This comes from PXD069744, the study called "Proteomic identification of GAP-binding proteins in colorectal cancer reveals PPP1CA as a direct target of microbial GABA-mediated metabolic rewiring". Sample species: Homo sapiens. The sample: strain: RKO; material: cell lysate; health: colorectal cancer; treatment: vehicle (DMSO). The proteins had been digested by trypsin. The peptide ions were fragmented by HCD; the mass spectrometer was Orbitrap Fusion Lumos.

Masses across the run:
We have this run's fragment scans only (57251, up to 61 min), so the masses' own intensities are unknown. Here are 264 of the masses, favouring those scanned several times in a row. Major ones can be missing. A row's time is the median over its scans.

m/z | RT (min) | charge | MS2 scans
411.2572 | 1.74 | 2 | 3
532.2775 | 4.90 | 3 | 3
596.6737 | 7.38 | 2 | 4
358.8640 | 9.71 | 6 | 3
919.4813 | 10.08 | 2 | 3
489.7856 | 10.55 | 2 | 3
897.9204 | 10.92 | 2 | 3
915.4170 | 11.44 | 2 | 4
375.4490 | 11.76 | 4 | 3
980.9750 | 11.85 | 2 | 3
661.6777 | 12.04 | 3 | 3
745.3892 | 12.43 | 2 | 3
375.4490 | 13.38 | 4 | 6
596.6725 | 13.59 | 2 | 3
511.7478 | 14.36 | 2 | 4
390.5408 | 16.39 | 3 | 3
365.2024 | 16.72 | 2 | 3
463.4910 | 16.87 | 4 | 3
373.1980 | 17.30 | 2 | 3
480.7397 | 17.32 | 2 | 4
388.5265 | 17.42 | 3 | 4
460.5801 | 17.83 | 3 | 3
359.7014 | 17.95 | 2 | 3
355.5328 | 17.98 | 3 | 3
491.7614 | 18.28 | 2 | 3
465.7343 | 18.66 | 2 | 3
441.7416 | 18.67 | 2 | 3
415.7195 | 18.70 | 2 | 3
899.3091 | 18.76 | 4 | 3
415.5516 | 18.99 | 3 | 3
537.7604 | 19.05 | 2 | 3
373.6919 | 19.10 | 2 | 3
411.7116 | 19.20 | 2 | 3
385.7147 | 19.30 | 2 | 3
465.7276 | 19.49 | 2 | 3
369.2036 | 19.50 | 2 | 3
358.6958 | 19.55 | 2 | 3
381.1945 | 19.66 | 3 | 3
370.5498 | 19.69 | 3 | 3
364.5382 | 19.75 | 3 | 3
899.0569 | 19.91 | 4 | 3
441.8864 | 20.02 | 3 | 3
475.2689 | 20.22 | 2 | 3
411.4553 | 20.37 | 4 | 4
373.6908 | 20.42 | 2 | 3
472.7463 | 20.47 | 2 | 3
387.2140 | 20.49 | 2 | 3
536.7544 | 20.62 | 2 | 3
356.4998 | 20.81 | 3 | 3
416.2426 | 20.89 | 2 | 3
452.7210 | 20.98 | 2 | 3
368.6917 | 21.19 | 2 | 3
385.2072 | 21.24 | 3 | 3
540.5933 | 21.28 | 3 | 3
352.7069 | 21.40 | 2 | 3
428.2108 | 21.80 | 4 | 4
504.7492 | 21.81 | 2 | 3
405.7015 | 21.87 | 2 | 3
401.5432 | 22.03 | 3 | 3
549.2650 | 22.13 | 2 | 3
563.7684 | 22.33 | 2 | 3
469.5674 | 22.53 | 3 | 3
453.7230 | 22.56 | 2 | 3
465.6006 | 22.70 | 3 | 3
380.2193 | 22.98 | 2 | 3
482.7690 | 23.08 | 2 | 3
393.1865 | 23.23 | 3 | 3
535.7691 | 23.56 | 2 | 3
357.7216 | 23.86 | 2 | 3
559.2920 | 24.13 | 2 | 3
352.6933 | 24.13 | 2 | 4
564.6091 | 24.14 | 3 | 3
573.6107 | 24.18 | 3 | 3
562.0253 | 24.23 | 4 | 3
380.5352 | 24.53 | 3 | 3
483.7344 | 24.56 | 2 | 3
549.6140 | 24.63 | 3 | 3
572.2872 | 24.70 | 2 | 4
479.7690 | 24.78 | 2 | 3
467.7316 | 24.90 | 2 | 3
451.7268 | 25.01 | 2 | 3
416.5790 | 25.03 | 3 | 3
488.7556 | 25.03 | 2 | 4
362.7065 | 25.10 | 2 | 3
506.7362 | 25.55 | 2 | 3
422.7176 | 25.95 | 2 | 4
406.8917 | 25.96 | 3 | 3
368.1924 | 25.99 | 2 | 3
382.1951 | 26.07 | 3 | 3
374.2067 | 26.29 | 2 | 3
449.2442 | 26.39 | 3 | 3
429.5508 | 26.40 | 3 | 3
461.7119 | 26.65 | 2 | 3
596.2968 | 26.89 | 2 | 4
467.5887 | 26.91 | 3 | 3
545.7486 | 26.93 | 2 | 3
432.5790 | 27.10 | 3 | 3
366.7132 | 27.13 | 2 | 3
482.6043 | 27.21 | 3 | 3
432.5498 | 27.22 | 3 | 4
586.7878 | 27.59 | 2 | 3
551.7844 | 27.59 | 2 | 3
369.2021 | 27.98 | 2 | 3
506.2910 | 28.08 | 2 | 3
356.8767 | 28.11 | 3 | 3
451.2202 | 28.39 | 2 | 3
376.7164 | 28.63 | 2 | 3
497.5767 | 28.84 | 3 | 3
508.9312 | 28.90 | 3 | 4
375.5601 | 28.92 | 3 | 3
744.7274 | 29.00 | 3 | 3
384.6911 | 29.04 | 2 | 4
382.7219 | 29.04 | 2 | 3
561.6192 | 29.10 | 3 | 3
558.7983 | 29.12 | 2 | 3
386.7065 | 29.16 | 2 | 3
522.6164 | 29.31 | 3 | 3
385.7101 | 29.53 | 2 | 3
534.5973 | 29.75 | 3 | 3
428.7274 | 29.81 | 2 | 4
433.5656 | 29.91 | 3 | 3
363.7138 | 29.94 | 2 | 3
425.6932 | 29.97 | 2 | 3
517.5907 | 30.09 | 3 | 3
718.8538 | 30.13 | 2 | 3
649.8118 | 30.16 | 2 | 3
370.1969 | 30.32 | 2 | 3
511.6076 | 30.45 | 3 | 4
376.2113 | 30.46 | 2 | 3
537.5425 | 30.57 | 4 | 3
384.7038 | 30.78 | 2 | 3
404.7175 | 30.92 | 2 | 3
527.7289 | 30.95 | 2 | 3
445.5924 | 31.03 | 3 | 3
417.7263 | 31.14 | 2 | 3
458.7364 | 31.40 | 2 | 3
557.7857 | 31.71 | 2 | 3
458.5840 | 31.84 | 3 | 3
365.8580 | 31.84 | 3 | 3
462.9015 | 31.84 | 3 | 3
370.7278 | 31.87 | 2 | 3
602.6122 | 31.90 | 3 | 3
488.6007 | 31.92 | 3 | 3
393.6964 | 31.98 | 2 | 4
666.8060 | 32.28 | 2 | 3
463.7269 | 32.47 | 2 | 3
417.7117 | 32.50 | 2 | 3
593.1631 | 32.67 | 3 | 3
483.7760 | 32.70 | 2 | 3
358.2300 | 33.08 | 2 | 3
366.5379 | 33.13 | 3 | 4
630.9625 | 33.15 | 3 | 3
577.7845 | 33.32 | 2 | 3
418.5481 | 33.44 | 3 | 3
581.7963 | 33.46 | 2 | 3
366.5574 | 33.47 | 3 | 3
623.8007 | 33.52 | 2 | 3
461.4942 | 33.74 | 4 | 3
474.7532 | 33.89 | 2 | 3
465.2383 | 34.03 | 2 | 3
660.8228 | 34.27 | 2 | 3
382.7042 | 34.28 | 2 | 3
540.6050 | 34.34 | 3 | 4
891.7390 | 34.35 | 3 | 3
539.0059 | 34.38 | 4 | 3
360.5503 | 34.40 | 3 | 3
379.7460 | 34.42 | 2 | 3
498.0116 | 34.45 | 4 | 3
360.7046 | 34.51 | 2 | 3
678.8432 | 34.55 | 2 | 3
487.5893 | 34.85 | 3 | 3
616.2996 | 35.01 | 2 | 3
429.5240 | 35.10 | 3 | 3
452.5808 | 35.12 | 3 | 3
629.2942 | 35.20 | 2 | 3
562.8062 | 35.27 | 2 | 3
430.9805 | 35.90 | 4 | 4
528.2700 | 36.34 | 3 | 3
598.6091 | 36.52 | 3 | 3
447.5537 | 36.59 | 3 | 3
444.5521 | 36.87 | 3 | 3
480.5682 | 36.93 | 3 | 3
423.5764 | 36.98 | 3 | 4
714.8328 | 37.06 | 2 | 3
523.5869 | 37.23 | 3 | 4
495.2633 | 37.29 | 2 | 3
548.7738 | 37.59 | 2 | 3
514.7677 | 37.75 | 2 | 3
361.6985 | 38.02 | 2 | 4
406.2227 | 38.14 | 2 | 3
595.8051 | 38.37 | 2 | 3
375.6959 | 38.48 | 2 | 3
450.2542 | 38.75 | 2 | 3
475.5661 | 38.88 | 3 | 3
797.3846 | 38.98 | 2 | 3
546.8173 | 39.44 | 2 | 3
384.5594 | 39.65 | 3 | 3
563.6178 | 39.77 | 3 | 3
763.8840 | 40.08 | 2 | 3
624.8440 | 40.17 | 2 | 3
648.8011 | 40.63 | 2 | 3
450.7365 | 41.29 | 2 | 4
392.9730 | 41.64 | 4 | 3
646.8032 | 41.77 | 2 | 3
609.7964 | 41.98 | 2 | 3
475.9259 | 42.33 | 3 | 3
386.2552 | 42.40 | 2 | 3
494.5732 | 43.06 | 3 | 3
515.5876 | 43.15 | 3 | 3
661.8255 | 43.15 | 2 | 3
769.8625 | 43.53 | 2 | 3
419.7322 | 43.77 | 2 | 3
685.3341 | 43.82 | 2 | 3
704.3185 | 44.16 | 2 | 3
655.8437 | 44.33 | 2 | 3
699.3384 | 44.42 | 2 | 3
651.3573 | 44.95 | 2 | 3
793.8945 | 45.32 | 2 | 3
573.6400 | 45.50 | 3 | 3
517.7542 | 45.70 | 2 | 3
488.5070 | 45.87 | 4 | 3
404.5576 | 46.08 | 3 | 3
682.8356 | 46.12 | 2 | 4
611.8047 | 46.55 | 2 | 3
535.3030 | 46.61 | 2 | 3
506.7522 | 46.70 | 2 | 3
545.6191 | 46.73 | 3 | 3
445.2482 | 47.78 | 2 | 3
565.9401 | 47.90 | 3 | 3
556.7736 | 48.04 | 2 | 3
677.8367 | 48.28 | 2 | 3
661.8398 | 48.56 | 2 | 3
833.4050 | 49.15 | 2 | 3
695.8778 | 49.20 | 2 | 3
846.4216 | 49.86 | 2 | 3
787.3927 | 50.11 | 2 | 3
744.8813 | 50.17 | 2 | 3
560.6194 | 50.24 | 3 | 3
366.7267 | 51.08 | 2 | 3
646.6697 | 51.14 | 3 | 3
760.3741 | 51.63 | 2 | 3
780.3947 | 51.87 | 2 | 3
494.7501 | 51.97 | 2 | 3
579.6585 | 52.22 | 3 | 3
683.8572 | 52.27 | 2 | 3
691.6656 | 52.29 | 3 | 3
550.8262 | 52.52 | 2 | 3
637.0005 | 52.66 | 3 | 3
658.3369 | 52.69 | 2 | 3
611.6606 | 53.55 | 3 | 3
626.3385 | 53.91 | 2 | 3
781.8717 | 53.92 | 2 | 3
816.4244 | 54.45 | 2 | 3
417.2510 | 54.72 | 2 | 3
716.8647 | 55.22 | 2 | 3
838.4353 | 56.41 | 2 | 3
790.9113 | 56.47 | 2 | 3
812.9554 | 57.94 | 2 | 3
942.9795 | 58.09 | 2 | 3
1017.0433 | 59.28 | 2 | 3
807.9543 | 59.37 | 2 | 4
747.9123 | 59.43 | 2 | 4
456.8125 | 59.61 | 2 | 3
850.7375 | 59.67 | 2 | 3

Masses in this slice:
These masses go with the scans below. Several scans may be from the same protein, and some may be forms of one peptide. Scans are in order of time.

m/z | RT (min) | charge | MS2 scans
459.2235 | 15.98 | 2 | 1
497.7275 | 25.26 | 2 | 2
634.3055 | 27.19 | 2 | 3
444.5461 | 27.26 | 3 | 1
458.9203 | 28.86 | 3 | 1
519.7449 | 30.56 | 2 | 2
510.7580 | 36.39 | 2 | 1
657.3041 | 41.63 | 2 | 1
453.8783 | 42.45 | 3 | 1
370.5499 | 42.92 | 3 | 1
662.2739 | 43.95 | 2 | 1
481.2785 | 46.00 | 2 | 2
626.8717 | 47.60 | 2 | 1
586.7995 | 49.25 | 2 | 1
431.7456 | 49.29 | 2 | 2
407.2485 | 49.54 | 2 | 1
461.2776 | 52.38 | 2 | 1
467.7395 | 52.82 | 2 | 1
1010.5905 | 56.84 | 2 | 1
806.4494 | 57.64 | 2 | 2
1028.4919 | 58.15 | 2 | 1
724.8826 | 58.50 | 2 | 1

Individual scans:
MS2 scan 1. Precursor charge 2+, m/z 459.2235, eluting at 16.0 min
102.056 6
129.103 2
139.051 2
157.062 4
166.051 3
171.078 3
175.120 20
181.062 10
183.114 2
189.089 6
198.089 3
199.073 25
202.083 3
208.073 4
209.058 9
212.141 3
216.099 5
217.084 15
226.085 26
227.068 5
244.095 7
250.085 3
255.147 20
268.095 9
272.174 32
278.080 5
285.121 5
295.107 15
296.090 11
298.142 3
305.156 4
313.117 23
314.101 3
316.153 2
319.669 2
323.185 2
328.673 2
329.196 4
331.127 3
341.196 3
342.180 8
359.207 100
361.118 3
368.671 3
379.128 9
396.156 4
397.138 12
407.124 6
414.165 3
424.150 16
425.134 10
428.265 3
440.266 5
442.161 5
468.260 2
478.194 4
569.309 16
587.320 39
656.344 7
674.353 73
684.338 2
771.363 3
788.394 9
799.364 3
Assignments: {"y(1) +R": 175.120, "y(2) +P": 272.174, "y(3) +S": 359.207, "y(5) +EV": 587.320, "y(6) +S": 674.353, "y(7) +N": 788.394, "b(2) +EN": 244.095, "b(3) +S": 331.127, "y(2)-NH3": 255.147, "y(3)-H2O": 341.196, "y(3)-NH3": 342.180, "y(4)-H2O": 440.266, "y(5)-H2O": 569.309, "y(6)-H2O": 656.344, "y(6)-H2O 2+": 328.673, "y(7)-NH3": 771.363, "b(2)-H2O": 226.085, "b(2)-NH3": 227.068, "b(3)-H2O": 313.117, "b(3)-NH3": 314.101, "b(4)-H2O": 442.161, "a(1)": 102.056, "a(2)": 216.099, "int(SE-CO)": 189.089, "int(SE-H2O)": 199.073, "int(NS)": 202.083, "int(SE)": 217.084, "int(SEV-H2O)": 298.142, "int(SEV)": 316.153}
Putative peptide: ENSEVSPR
How sure: 0.99
Could also be: none found
Source protein: Inositol 1,4,5-trisphosphate-gated calcium channel ITPR3 (ITPR3, Q14573)

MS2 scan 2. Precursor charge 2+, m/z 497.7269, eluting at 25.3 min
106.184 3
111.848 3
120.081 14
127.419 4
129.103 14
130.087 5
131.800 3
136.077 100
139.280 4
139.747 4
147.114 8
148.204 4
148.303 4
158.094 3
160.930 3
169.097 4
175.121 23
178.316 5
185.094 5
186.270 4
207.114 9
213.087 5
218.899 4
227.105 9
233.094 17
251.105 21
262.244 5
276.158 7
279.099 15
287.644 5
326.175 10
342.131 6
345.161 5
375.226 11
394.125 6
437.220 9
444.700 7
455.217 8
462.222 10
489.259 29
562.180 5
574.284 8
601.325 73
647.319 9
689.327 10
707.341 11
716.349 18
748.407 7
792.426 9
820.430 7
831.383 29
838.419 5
Assignments: {"y(1) +K": 147.114, "y(2) +Q[Deamidated]": 276.158, "y(3) +V": 375.226, "y(5) +PE": 601.325, "y(6) +D": 716.349, "y(7) +D": 831.383, "b(2) +YD": 279.099, "b(3) +D": 394.125, "y(1)-H2O": 129.103, "y(1)-NH3": 130.087, "a(2)": 251.105, "int(DP-CO)": 185.094, "int(DP)": 213.087, "int(PE)": 227.105, "int(PEV)": 326.175, "int(DPE)": 342.131, "int(PEVQ[Deamidated])": 455.217, "immonium Y": 136.077}
Putative peptide: YDDPEVQ[Deamidated]K
How sure: 0.99
Could also be: none found
Source protein: Stress-70 protein, mitochondrial (HSPA9, P38646)

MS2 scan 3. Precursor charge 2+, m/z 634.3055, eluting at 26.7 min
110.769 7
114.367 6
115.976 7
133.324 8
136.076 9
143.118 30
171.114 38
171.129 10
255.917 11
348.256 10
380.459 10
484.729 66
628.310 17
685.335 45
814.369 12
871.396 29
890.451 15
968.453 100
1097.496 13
Assignments: {"y(6)": 628.310, "y(7) +G": 685.335, "y(8) +E": 814.369, "y(9) +G": 871.396, "y(10) +P": 968.453, "y(10) 2+": 484.729, "y(11) +E": 1097.496, "b(2) +AV": 171.114, "a(2)": 143.118}
Putative peptide: AVEPGEGPRPGSD
How sure: 0.99
Could also be: none found
Source protein: C2 domain-containing protein 2 (C2CD2, Q9Y426)

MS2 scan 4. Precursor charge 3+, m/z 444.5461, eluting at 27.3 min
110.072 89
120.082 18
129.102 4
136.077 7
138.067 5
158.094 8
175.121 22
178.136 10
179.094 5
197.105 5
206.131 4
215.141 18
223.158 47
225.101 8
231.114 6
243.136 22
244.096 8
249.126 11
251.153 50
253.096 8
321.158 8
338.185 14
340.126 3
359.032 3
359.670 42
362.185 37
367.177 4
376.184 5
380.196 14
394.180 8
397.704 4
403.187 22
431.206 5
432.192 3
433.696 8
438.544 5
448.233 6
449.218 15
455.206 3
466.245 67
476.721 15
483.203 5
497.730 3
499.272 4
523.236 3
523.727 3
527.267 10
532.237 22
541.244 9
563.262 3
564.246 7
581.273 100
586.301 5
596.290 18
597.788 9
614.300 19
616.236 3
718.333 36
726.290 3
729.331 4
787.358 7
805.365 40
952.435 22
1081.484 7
Assignments: {"y(1) +R": 175.121, "y(2) +Y": 338.185, "y(3) +Q": 466.245, "y(4) +D": 581.273, "y(5) +H": 718.333, "y(5) 2+": 359.670, "y(6) +S": 805.365, "y(6) 2+": 403.187, "y(7) +F": 952.435, "y(7) 2+": 476.721, "y(8) +E": 1081.484, "y(8) 2+": 541.244, "y(9) 2+ +L": 597.788, "b(2) +HL": 251.153, "b(3) +E": 380.196, "b(4) +F": 527.267, "b(5) +S": 614.300, "b(6) 2+ +H": 376.184, "b(7) 2+ +D": 433.696, "b(8) 2+ +Q": 497.730, "y(1)-NH3": 158.094, "y(2)-NH3": 321.158, "y(3)-H2O": 448.233, "y(3)-NH3": 449.218, "y(4)-H2O": 563.262, "y(4)-NH3": 564.246, "y(6)-H2O": 787.358, "y(6)-H2O 2+": 394.180, "y(8)-H2O 2+": 532.237, "b(3)-H2O": 362.185, "b(5)-H2O": 596.290, "b(6)-H2O 2+": 367.177, "a(2)": 223.158, "a(4)": 499.272, "a(5)": 586.301, "parent-H2O 3+": 438.544, "int(SH-CO)": 197.105, "int(LE-CO)": 215.141, "int(SH)": 225.101, "int(LE)": 243.136, "int(DQ)": 244.096, "int(HD)": 253.096, "int(SHD)": 340.126, "immonium H": 110.072, "immonium F": 120.082, "immonium Y": 136.077}
Putative peptide: HLEFSHDQYR
How sure: 0.99
Could also be: none found
Source protein: N-acetylneuraminate-9-phosphate synthase (NANS, Q9NR45)

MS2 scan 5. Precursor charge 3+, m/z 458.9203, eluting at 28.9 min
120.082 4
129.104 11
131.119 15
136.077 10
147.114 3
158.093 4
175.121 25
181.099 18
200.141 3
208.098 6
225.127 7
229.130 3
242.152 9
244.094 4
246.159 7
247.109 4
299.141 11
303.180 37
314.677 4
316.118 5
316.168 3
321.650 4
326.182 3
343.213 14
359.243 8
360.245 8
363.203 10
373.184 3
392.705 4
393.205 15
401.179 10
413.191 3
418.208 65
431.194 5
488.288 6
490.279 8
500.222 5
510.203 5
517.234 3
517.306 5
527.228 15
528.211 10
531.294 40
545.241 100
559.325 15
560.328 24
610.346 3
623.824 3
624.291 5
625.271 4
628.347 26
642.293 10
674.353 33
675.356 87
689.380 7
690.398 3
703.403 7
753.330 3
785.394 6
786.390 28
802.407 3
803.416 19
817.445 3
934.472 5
Assignments: {"y(1) +R": 175.121, "y(2) +A": 246.159, "y(3) +P": 343.213, "y(4) +F": 490.279, "y(6) +SL": 690.398, "y(8) +DE": 934.472, "y(11) 2+ +PSK": 623.824, "y(1)-NH3": 158.093, "y(2)-NH3": 229.130, "y(3)-NH3": 326.182, "y(7)-NH3": 802.407, "immonium F": 120.082}
Putative peptide: KPSKDESLFPAR
How sure: 0.90
Could also be: none found
Source protein: Inositol 1,4,5-trisphosphate-gated calcium channel ITPR3 (ITPR3, Q14573)
Looks chimeric with: LQDAEIAR, 2+, precursor 458.25. Ions: b(2) 242.152, y(3) 359.243, y(4) 488.288, y(5) 559.325, y(6) 674.353

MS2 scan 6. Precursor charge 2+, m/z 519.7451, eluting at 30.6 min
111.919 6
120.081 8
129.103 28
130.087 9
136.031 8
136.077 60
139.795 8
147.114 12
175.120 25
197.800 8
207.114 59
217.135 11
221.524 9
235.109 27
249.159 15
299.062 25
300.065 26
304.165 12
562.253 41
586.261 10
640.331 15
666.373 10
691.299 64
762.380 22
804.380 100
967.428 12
Assignments: {"y(1) +R": 175.120, "y(2) +E": 304.165, "y(4) +EE": 562.253, "y(5) +Q[Deamidated]": 691.299, "y(6) +L": 804.380, "b(2) +AY": 235.109, "a(2)": 207.114, "immonium Y": 136.077}
Putative peptide: AYLQ[Deamidated]EEER
How sure: 0.99
Could also be: none found
Source protein: Inositol 1,4,5-trisphosphate-gated calcium channel ITPR3 (ITPR3, Q14573)

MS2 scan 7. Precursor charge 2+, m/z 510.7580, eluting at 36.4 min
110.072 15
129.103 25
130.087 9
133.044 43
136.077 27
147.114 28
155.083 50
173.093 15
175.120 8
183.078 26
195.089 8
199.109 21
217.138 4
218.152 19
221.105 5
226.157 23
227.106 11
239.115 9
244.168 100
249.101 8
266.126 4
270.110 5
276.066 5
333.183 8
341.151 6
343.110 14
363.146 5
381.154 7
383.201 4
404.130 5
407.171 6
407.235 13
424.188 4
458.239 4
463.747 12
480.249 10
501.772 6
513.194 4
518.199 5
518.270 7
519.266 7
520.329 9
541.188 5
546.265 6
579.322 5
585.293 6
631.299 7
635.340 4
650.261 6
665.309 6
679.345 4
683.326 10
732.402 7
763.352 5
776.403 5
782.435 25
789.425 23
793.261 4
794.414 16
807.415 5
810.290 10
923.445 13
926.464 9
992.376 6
Assignments: {"y(1) +K": 147.114, "y(2) +A": 218.152, "y(3) +D": 333.183, "y(4) +F": 480.249, "y(5) +V": 579.322, "y(7) +NT": 794.414, "y(8) +E": 923.445, "b(2) +PE": 227.106, "b(3) +N": 341.151, "y(1)-H2O": 129.103, "y(1)-NH3": 130.087, "y(7)-H2O": 776.403, "b(4)-H2O": 424.188, "a(2)": 199.109}
Putative peptide: PENTVFDAK
How sure: 0.99
Could also be: none found
Source protein: Endoplasmic reticulum chaperone BiP (HSPA5, P11021)

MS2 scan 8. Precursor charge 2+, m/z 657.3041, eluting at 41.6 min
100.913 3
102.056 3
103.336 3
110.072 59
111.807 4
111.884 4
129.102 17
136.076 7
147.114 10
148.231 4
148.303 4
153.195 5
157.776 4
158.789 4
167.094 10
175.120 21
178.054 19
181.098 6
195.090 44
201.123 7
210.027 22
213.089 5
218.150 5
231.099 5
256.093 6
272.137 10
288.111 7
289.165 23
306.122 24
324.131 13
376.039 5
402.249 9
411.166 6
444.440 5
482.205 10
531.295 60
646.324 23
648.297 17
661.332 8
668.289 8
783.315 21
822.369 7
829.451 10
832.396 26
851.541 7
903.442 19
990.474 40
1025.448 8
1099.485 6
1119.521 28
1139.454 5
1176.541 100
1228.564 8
Assignments: {"y(1) +R": 175.120, "y(2) +N": 289.165, "y(4) +LE": 531.295, "y(5) +N[Deamidated]": 646.324, "y(6) +W": 832.396, "y(7) +A": 903.442, "y(8) +S": 990.474, "y(9) +E": 1119.521, "y(10) +G": 1176.541, "b(2) +HG": 195.090, "b(3) +E": 324.131, "b(4) +S": 411.166, "b(5) +A": 482.205, "b(6) +W": 668.289, "b(7) +N[Deamidated]": 783.315, "b(9) +LE": 1025.448, "y(2)-NH3": 272.137, "b(3)-H2O": 306.122, "a(2)": 167.094, "parent-H2O 2+": 648.297, "immonium E": 102.056, "immonium H": 110.072}
Putative peptide: HGESAWN[Deamidated]LENR
How sure: 0.99
Could also be: none found
Source protein: Phosphoglycerate mutase 1 (PGAM1, P18669)

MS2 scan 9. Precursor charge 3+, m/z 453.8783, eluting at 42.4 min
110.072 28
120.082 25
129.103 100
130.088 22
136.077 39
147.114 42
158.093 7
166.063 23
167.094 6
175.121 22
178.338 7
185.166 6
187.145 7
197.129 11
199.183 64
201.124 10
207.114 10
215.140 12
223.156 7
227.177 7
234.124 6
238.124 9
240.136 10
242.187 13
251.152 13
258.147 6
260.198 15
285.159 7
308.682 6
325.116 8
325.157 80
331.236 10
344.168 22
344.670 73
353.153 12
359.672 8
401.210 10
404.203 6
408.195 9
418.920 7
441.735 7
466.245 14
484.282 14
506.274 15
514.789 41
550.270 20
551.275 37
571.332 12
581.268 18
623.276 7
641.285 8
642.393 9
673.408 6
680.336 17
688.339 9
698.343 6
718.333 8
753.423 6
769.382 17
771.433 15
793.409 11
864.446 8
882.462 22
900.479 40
Compared with scan 4, this peptide measures about 28.00 Da heavier. Shared peaks include that scan's y(1), y(3), y(4), y(5) and y(5) 2+. Moved by the same mass: that scan's b(3) to 408.195.
Assignments: {"y(1) +R": 175.121, "y(3) +QY": 466.245, "y(4) +D": 581.268, "y(5) +H": 718.333, "y(5) 2+": 359.672, "b(1) +[Formyl]-H": 166.063, "b(3) +LE": 408.195, "y(1)-NH3": 158.093, "a(2)": 251.152, "immonium H": 110.072, "immonium F": 120.082, "immonium Y": 136.077}
Putative peptide: [Formyl]-HLEFSHDQYR
How sure: 0.50
Could also be: anything else (0.50)
Source protein: N-acetylneuraminate-9-phosphate synthase (NANS, Q9NR45), if the peptide is right

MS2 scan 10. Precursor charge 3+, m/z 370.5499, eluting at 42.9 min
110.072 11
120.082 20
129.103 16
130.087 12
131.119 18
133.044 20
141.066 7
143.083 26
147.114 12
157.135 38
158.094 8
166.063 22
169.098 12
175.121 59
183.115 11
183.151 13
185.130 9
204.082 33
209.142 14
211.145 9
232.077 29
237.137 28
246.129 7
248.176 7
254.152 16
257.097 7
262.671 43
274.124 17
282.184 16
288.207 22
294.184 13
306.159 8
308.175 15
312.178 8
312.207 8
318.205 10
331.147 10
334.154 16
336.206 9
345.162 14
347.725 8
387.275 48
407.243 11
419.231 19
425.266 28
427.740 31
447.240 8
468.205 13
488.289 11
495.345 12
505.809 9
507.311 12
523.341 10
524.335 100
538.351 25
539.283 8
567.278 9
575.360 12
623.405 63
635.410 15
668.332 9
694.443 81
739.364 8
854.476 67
Assignments: {"y(1) +R": 175.121, "y(2) +I": 288.207, "y(3) +V": 387.275, "y(4) +H": 524.335, "y(4) 2+": 262.671, "y(5) +V": 623.405, "y(5) 2+": 312.207, "y(6) +A": 694.443, "y(6) 2+": 347.725, "y(7) +C[Carbamidomethyl]": 854.476, "y(7) 2+": 427.740, "b(2) +AA": 143.083, "y(1)-NH3": 158.094, "y(4)-NH3": 507.311, "y(7)-NH3 2+": 419.231, "int(AL-CO)": 157.135, "int(AL)": 185.130, "int(C[Carbamidomethyl]A-CO)": 204.082, "int(VH-CO)": 209.142, "int(C[Carbamidomethyl]A)": 232.077, "int(VH)": 237.137, "int(LC[Carbamidomethyl]-CO)": 246.129, "int(LC[Carbamidomethyl])": 274.124, "int(AVH)": 308.175, "int(C[Carbamidomethyl]AV)": 331.147, "int(VHV)": 336.206, "int(ALC[Carbamidomethyl])": 345.162, "int(AVHV)": 407.243, "int(C[Carbamidomethyl]AVH)": 468.205, "immonium H": 110.072, "immonium C(cam)": 133.044}
Putative peptide: AALC[Carbamidomethyl]AVHVIR
How sure: 0.99
Could also be: none found
Source protein: AP-1 complex subunit gamma-1 (AP1G1, O43747)

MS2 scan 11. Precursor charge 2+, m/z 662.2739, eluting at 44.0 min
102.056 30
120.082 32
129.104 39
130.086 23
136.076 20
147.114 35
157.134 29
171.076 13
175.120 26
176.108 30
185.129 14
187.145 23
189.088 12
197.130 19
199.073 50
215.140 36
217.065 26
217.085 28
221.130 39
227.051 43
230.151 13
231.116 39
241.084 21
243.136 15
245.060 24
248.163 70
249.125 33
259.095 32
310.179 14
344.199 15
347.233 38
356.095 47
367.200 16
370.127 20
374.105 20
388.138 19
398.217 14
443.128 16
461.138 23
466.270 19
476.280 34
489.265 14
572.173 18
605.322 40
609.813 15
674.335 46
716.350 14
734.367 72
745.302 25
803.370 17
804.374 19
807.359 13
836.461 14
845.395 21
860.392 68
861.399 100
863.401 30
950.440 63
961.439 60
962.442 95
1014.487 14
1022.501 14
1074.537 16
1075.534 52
Assignments: {"y(1) +K": 147.114, "y(2) +T": 248.163, "y(3) +V": 347.233, "y(4) +E": 476.280, "y(5) +E": 605.322, "y(6) +E": 734.367, "y(7) +E": 863.401, "y(8) +S": 950.440, "b(2) +C[Pyro-carbamidomethyl]T": 245.060, "b(3) +E": 374.105, "b(4) +S": 461.138, "y(1)-H2O": 129.104, "y(1)-NH3": 130.086, "y(2)-H2O": 230.151, "y(6)-H2O": 716.350, "y(7)-H2O": 845.395, "b(2)-H2O": 227.051, "b(3)-H2O": 356.095, "b(4)-H2O": 443.128, "b(5)-H2O": 572.173, "a(2)": 217.065, "int(EEE-H2O)": 370.127, "int(EEE)": 388.138, "immonium E": 102.056}
Putative peptide: C[Pyro-carbamidomethyl]TESEEEEVTK
How sure: 0.75
Could also be: anything else (0.25)
Source protein: Ubiquitin carboxyl-terminal hydrolase 14 (USP14, P54578), if the peptide is right

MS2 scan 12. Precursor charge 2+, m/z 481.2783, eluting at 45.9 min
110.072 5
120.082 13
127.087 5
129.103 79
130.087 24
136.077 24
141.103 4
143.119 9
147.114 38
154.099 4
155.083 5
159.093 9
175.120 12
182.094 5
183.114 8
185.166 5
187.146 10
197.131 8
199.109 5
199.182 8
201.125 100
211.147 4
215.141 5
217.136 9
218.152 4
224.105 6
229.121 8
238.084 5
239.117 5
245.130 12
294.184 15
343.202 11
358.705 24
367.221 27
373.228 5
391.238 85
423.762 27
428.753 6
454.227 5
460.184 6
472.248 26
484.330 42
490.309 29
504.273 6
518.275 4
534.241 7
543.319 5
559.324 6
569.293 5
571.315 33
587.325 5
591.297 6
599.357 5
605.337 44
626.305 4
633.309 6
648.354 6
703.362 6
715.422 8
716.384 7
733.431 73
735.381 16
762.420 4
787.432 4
Assignments: {"y(1) +K": 147.114, "y(2) +F": 294.184, "y(3) +P": 391.238, "y(4) +V": 490.309, "y(5) +N[Deamidated]": 605.337, "y(6) +K": 733.431, "y(6) 2+": 367.221, "y(7) 2+ +I": 423.762, "b(2) +DI": 229.121, "b(4) +KN[Deamidated]": 472.248, "b(5) +V": 571.315, "y(1)-H2O": 129.103, "y(1)-NH3": 130.087, "y(3)-H2O": 373.228, "y(6)-NH3 2+": 358.705, "a(2)": 201.125, "a(5)": 543.319, "int(VP)": 197.131, "int(PF-CO)": 217.136, "int(PF)": 245.130, "int(KN[Deamidated]V)": 343.202, "immonium F": 120.082}
Putative peptide: DIKN[Deamidated]VPFK
How sure: 0.99
Could also be: none found
Source protein: Stress-70 protein, mitochondrial (HSPA9, P38646)

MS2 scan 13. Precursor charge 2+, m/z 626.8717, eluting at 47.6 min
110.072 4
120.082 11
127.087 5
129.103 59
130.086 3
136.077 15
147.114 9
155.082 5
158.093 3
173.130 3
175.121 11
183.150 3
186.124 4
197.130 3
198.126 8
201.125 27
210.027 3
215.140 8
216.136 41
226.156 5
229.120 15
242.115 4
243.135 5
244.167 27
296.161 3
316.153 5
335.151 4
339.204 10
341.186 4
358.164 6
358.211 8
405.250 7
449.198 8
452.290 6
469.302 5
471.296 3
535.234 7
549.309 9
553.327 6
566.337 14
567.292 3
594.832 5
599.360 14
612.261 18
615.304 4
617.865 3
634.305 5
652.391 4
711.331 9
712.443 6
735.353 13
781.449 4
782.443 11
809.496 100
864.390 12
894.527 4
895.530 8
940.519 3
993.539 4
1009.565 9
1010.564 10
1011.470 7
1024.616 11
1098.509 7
Assignments: {"y(1) +K": 147.114, "y(2) +P": 244.167, "y(3) +N": 358.211, "y(4) +L": 471.296, "y(6) +GA": 599.360, "y(7) +I": 712.443, "y(8) +P": 809.496, "y(8) 2+": 405.250, "y(9) 2+ +K": 469.302, "y(10) +S": 1024.616, "b(2) +DL": 229.120, "b(3) +S": 316.153, "b(8)": 782.443, "b(9) +L": 895.530, "b(10) +N": 1009.565, "y(1)-H2O": 129.103, "y(1)-NH3": 130.086, "y(2)-H2O": 226.156, "y(3)-NH3": 341.186, "a(2)": 201.125, "parent-H2O 2+": 617.865, "int(SK-H2O)": 198.126, "int(SK)": 216.136, "int(PIGA)": 339.204, "int(PIGAL)": 452.290, "int(PIGALN)": 566.337, "b(10) 13C": 1010.564}
Putative peptide: DLSKPIGALNPK
How sure: 0.99
Could also be: none found
Source protein: Lipopolysaccharide-responsive and beige-like anchor protein (LRBA, P50851) (or a close relative)

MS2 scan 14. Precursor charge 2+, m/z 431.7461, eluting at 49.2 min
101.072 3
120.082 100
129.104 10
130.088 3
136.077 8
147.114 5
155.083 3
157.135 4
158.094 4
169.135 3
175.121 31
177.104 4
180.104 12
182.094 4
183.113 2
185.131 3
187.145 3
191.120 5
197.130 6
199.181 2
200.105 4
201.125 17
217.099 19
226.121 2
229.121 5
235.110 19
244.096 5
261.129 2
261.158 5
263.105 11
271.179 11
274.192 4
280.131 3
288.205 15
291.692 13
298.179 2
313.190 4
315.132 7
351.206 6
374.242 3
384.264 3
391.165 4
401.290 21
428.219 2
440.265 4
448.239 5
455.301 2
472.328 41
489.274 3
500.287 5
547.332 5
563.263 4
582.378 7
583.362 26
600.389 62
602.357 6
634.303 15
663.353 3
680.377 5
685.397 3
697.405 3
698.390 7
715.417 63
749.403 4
Assignments: {"y(1) +R": 175.121, "y(2) +L": 288.205, "y(3) +L": 401.290, "y(4) +A": 472.328, "y(5) +Q": 600.389, "y(6) +D": 715.417, "b(2) +FD": 263.105, "b(3) +Q": 391.165, "y(1)-NH3": 158.094, "y(2)-NH3": 271.179, "y(3)-NH3": 384.264, "y(4)-NH3": 455.301, "y(5)-NH3": 583.362, "y(6)-H2O": 697.405, "y(6)-NH3": 698.390, "a(2)": 235.110, "int(AL-CO)": 157.135, "int(AL)": 185.131, "int(QA)": 200.105, "int(DQ)": 244.096, "int(QAL)": 313.190, "int(DQA)": 315.132, "int(DQAL)": 428.219, "immonium Q": 101.072, "immonium F": 120.082}
Putative peptide: FDQALLR
How sure: 0.99
Could also be: none found
Source protein: Stress-70 protein, mitochondrial (HSPA9, P38646)

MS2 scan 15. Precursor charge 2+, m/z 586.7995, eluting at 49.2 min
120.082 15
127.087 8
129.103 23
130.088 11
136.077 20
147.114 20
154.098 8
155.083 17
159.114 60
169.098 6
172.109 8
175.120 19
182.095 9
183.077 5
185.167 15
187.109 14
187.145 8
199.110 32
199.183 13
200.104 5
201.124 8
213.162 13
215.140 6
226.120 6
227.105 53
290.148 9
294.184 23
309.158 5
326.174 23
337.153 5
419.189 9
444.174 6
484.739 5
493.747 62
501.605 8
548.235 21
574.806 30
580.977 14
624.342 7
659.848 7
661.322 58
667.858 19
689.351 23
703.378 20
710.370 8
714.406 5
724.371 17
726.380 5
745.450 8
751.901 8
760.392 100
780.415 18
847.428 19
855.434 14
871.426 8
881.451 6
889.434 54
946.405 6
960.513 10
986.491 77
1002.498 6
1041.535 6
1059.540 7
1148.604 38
Assignments: {"y(1) +R": 175.120, "y(2) +D": 290.148, "y(3) +E": 419.189, "y(4) +E": 548.235, "y(5) +L": 661.322, "y(6) +V": 760.392, "y(7) +E": 889.434, "y(8) +P": 986.491, "y(8) 2+": 493.747, "b(2) +SV": 187.109, "y(7)-H2O": 871.426, "y(8)-H2O 2+": 484.739, "b(2)-H2O": 169.098, "a(2)": 159.114, "int(VL-CO)": 185.167, "int(PE-CO)": 199.110, "int(VL)": 213.162, "int(PE)": 227.105, "int(VPE)": 326.174}
Putative peptide: SVPEVLEEDR
How sure: 0.99
Could also be: none found
Source protein: Inositol 1,4,5-trisphosphate-gated calcium channel ITPR3 (ITPR3, Q14573)

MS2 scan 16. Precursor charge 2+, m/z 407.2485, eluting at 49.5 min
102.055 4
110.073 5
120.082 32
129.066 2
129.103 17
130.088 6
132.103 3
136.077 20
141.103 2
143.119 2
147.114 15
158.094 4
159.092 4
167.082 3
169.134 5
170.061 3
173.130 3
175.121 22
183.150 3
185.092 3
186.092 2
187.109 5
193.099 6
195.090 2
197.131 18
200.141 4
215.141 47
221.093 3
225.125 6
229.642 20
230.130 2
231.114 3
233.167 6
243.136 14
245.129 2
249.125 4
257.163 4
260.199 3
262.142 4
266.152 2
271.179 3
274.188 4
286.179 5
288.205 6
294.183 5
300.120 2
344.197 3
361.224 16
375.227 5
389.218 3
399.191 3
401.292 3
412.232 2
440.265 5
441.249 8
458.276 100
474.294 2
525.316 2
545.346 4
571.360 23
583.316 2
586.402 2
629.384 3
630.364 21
Assignments: {"y(1) +R": 175.121, "y(2) +V": 274.188, "y(3) +S": 361.224, "y(4) +P": 458.276, "y(4) 2+": 229.642, "y(5) +L": 571.360, "b(2) +EL": 243.136, "y(1)-NH3": 158.094, "y(2)-NH3": 257.163, "y(3)-NH3": 344.197, "y(4)-H2O": 440.265, "y(4)-NH3": 441.249, "b(2)-H2O": 225.125, "a(1)": 102.055, "a(2)": 215.141, "int(PS-H2O)": 167.082, "int(PS)": 185.092, "int(SV)": 187.109}
Putative peptide: ELLPSVR
How sure: 0.99
Could also be: none found
Source protein: Ferroptosis suppressor protein 1 (AIFM2, Q9BRQ8)

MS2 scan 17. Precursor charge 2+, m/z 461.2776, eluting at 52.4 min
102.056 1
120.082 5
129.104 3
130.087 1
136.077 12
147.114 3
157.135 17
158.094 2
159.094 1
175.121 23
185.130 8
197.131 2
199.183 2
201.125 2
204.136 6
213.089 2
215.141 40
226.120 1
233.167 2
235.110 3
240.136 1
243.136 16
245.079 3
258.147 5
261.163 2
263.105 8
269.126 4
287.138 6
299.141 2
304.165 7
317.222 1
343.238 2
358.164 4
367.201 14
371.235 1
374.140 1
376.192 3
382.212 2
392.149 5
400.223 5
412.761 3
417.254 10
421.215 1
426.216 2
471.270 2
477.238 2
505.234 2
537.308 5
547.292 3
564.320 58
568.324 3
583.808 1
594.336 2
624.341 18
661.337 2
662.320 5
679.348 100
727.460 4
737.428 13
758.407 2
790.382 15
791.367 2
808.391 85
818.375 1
Assignments: {"y(1) +K": 147.114, "y(2) +G": 204.136, "y(3) +Y": 367.201, "y(6) +EKL": 737.428, "b(2) +AI": 185.130, "y(1)-H2O": 129.104, "y(1)-NH3": 130.087, "a(2)": 157.135, "immonium E": 102.056, "immonium Y": 136.077}
Putative peptide: AIEKLYGK
How sure: 0.35
Could also be: anything else (0.65)
Source protein: Oxygen-regulated protein 1 (RP1, P56715), if the peptide is right
Looks chimeric with: IEDFLER, 2+, precursor 461.24. Ions: y(1) 175.121, b(2) 243.136, y(2) 304.165, b(3) 358.164, b(4) 505.234, y(4) 564.320, y(5) 679.348, y(6) 808.391

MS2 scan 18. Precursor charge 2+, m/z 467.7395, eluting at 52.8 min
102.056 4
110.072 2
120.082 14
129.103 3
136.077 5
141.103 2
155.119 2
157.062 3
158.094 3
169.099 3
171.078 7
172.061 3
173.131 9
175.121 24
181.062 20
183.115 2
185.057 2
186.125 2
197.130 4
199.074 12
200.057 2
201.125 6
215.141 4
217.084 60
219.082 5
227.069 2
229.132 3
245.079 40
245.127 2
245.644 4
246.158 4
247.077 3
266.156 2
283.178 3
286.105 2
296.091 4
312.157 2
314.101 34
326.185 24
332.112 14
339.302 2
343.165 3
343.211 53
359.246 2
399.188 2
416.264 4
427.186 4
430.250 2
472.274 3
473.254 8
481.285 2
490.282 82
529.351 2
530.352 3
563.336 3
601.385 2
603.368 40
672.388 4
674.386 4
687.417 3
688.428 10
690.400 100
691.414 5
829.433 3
Against scan 5, this peptide measures about 440.27 Da lighter. Recurring here: that scan's y(1), y(2), y(3), y(4) and y(6).
Assignments: {"y(1) +R": 175.121, "y(2) +A": 246.158, "y(3) +P": 343.211, "y(4) +F": 490.282, "y(4) 2+": 245.644, "y(5) +L": 603.368, "y(6) +S": 690.400, "b(2) +DE": 245.079, "b(3) +S": 332.112, "y(1)-NH3": 158.094, "y(2)-NH3": 229.132, "y(3)-NH3": 326.185, "y(4)-H2O": 472.274, "y(4)-NH3": 473.254, "y(6)-H2O": 672.388, "b(2)-H2O": 227.069, "b(3)-H2O": 314.101, "b(4)-H2O": 427.186, "a(2)": 217.084, "int(PA-CO)": 141.103, "int(PA)": 169.099, "int(SL-CO)": 173.131, "int(SL-H2O)": 183.115, "int(SL)": 201.125, "immonium E": 102.056, "immonium F": 120.082}
Putative peptide: DESLFPAR
How sure: 0.99
Could also be: none found
Source protein: Inositol 1,4,5-trisphosphate-gated calcium channel ITPR3 (ITPR3, Q14573)

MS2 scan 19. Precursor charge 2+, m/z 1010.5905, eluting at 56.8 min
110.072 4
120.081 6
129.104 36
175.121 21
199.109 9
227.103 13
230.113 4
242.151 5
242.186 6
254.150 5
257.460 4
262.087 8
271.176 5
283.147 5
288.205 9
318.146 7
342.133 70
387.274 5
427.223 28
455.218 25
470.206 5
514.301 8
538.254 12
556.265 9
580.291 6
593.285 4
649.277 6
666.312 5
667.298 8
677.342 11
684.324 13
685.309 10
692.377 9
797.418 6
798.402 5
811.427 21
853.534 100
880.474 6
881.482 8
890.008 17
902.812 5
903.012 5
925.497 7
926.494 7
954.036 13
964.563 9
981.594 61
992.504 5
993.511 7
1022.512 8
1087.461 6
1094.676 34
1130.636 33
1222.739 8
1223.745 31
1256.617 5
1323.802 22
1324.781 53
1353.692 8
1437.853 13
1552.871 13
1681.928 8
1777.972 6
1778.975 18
Assignments: {"y(1) +R": 175.121, "y(2) +L": 288.205, "y(3) +V": 387.274, "y(7)": 853.534, "y(8) +Q": 981.594, "y(9) +I": 1094.676, "y(11) +TQ[Deamidated]": 1324.781, "y(12) +I": 1437.853, "y(13) +D": 1552.871, "y(14) +E": 1681.928, "y(15) +P": 1778.975, "y(16) 2+ +K": 954.036, "b(2) +LK": 242.186, "b(8)": 926.494, "y(2)-NH3": 271.176, "y(8)-NH3": 964.563, "y(15)-NH3 2+": 881.482, "int(PE-CO)": 199.109, "int(PE)": 227.103, "int(IQ)": 242.151, "int(PED)": 342.133, "int(PEDI)": 455.218, "int(PEDIT)": 556.265, "int(PEDITQ[Deamidated])": 685.309}
Putative peptide: LKPEDITQ[Deamidated]IQPQQLVLR
How sure: 0.65
Could also be: anything else (0.35)
Source protein: Integrin beta-1 (ITGB1, P05556), if the peptide is right

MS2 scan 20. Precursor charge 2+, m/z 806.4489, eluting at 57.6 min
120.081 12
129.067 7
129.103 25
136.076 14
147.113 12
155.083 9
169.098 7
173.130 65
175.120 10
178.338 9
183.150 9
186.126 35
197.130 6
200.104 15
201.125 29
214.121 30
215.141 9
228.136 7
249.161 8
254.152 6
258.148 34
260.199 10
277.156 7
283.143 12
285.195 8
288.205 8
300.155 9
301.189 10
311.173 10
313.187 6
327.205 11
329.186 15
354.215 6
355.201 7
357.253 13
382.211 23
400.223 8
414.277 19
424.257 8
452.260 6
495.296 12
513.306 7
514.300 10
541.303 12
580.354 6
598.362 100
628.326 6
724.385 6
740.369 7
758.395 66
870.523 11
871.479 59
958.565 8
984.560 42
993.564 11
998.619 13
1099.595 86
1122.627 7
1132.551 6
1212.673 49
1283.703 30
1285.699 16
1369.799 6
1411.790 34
Assignments: {"y(1) +K": 147.113, "y(2) +I": 260.199, "y(3) +P": 357.253, "y(4) +G": 414.277, "y(6) +PS": 598.362, "y(7) +C[Carbamidomethyl]": 758.395, "y(8) +L": 871.479, "y(9) +I": 984.560, "y(10) +D": 1099.595, "y(11) +L": 1212.673, "y(12) +A": 1283.703, "y(14) +GA": 1411.790, "b(2) +TV": 201.125, "b(3) +G": 258.148, "b(4) +A": 329.186, "b(5) +A": 400.223, "b(6) +L": 513.306, "b(7) +D": 628.326, "y(1)-H2O": 129.103, "y(6)-H2O": 580.354, "y(7)-H2O": 740.369, "y(10)-H2O 2+": 541.303, "b(4)-H2O": 311.173, "b(5)-H2O": 382.211, "b(6)-H2O": 495.296, "a(2)": 173.130, "a(4)": 301.189, "int(GA)": 129.067, "int(GP)": 155.083, "int(GAA)": 200.104, "int(VGA)": 228.136, "int(ALD)": 300.155, "int(GAAL)": 313.187, "int(SGPI)": 355.201}
Putative peptide: TVGAALDILC[Carbamidomethyl]PSGPIK
How sure: 0.99
Could also be: none found
Source protein: Beta-galactosidase (GLB1, P16278)

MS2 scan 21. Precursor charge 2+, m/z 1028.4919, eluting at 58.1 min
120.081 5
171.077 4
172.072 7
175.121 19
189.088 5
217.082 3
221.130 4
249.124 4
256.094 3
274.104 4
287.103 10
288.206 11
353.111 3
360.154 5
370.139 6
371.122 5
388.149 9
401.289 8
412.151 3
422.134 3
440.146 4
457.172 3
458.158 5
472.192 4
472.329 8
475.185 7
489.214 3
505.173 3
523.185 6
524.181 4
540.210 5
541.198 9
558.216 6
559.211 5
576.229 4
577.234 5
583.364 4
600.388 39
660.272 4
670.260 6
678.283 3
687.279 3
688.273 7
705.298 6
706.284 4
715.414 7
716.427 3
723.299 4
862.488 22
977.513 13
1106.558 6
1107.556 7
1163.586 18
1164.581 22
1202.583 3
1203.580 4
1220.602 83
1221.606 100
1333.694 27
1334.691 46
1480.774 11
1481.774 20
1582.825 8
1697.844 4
Against scan 14, the neutral mass is about 1193.49 Da heavier. Shared peaks include that scan's y(1), y(2), y(3), y(4), y(5) and y(6).
Assignments: {"y(1) +R": 175.121, "y(2) +L": 288.206, "y(3) +L": 401.289, "y(4) +A": 472.329, "y(5) +Q": 600.388, "y(6) +D": 715.414, "y(7) +F": 862.488, "y(8) +D": 977.513, "y(9) +E": 1106.558, "y(10) +G": 1163.586, "y(11) +G": 1220.602, "y(12) +L": 1333.694, "y(13) +F": 1480.774, "b(2) +ST": 189.088, "b(4) +NG": 360.154, "b(5) +D": 475.185, "b(6) +T": 576.229, "b(7) +F": 723.299, "y(5)-NH3": 583.364, "y(11)-H2O": 1202.583, "y(11)-NH3": 1203.580, "b(2)-H2O": 171.077, "b(5)-H2O": 457.172, "b(5)-NH3": 458.158, "b(6)-H2O": 558.216, "b(6)-NH3": 559.211, "b(7)-H2O": 705.298, "b(7)-NH3": 706.284, "int(NG)": 172.072, "int(DT)": 217.082, "int(TF-CO)": 221.130, "int(TF)": 249.124, "int(GDT-H2O)": 256.094, "int(GDT)": 274.104, "int(NGD)": 287.103, "int(TNGD)": 388.149, "immonium F": 120.081, "y(9) 13C": 1107.556, "y(10) 13C": 1164.581, "y(11) 13C": 1221.606}
Putative peptide: STNGDTFLGGEDFDQALLR
How sure: 0.99
Could also be: none found
Source protein: Stress-70 protein, mitochondrial (HSPA9, P38646)

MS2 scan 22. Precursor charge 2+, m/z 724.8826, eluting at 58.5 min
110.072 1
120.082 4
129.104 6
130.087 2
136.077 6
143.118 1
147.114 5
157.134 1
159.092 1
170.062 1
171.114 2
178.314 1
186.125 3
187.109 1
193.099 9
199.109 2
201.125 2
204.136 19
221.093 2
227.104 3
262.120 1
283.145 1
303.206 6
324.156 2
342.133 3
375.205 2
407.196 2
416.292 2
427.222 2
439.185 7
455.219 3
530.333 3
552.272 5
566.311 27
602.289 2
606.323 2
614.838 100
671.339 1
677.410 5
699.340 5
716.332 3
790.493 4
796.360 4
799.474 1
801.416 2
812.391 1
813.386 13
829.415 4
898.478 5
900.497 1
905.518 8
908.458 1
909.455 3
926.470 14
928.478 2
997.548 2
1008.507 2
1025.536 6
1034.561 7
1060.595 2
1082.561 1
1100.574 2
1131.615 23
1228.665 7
Assignments: {"y(1) +K": 147.114, "y(2) +G": 204.136, "y(3) +V": 303.206, "y(4) +L": 416.292, "y(5) +N": 530.333, "y(6) +F": 677.410, "y(7) +I": 790.493, "y(8) +D": 905.518, "y(9) +E": 1034.561, "y(10) +P": 1131.615, "y(10) 2+": 566.311, "y(11) +P": 1228.665, "y(11) 2+": 614.838, "b(2) +GY": 221.093, "y(1)-H2O": 129.104, "y(1)-NH3": 130.087, "y(2)-H2O": 186.125, "y(2)-NH3": 187.109, "y(11)-NH3 2+": 606.323, "a(2)": 193.099, "int(PE-CO)": 199.109, "int(PE)": 227.104, "int(FN)": 262.120, "int(PPE)": 324.156, "int(PED)": 342.133, "int(IFN)": 375.205, "int(PPED)": 439.185, "int(PEDI)": 455.219, "int(PPEDI)": 552.272, "int(PEDIF)": 602.289, "int(PPEDIF)": 699.340, "int(PEDIFN)": 716.332, "immonium F": 120.082, "immonium Y": 136.077}
Putative peptide: GYPPEDIFNLVGK
How sure: 0.99
Could also be: none found
Source protein: N-acetylneuraminate-9-phosphate synthase (NANS, Q9NR45)

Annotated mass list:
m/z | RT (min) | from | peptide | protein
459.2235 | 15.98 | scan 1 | ENSEVSPR | ITPR3
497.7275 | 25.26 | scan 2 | YDDPEVQ[Deamidated]K | HSPA9
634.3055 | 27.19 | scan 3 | AVEPGEGPRPGSD | C2CD2
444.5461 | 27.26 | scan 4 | HLEFSHDQYR | NANS
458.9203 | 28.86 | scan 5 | KPSKDESLFPAR | ITPR3
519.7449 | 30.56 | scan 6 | AYLQ[Deamidated]EEER | ITPR3
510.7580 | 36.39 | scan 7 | PENTVFDAK | HSPA5
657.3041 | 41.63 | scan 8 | HGESAWN[Deamidated]LENR | PGAM1
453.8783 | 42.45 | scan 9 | [Formyl]-HLEFSHDQYR (uncertain) | NANS, if the peptide is right
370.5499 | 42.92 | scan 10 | AALC[Carbamidomethyl]AVHVIR | AP1G1
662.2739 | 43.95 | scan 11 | C[Pyro-carbamidomethyl]TESEEEEVTK (uncertain) | USP14, if the peptide is right
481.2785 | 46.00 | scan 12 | DIKN[Deamidated]VPFK | HSPA9
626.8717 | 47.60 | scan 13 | DLSKPIGALNPK | LRBA (or a close relative)
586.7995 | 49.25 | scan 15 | SVPEVLEEDR | ITPR3
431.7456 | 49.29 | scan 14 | FDQALLR | HSPA9
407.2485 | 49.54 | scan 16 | ELLPSVR | AIFM2
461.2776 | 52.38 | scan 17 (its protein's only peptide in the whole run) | AIEKLYGK (only a guess) | RP1, if the peptide is right (rests on one peptide)
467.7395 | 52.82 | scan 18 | DESLFPAR | ITPR3
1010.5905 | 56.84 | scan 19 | LKPEDITQ[Deamidated]IQPQQLVLR (uncertain) | ITGB1, if the peptide is right
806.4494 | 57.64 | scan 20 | TVGAALDILC[Carbamidomethyl]PSGPIK | GLB1
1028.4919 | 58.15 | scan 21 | STNGDTFLGGEDFDQALLR | HSPA9
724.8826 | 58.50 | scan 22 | GYPPEDIFNLVGK | NANS

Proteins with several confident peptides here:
- Scans 1, 5, 6, 15 and 18: 5 peptides of Inositol 1,4,5-trisphosphate-gated calcium channel ITPR3 (ITPR3, Q14573). These scans cover residues 2032-2047, 2437-2446 and 2482-2493 of its 2671 residues.
- Scans 2, 12, 14 and 21: 4 peptides of Stress-70 protein, mitochondrial (HSPA9, P38646). These scans cover residues 128-143 and 266-284 of its 679 residues.
- Scans 4 and 22: 2 peptides of N-acetylneuraminate-9-phosphate synthase (NANS, Q9NR45). These scans cover residues 87-96 and 321-333 of its 359 residues. Scan 9 may belong here too.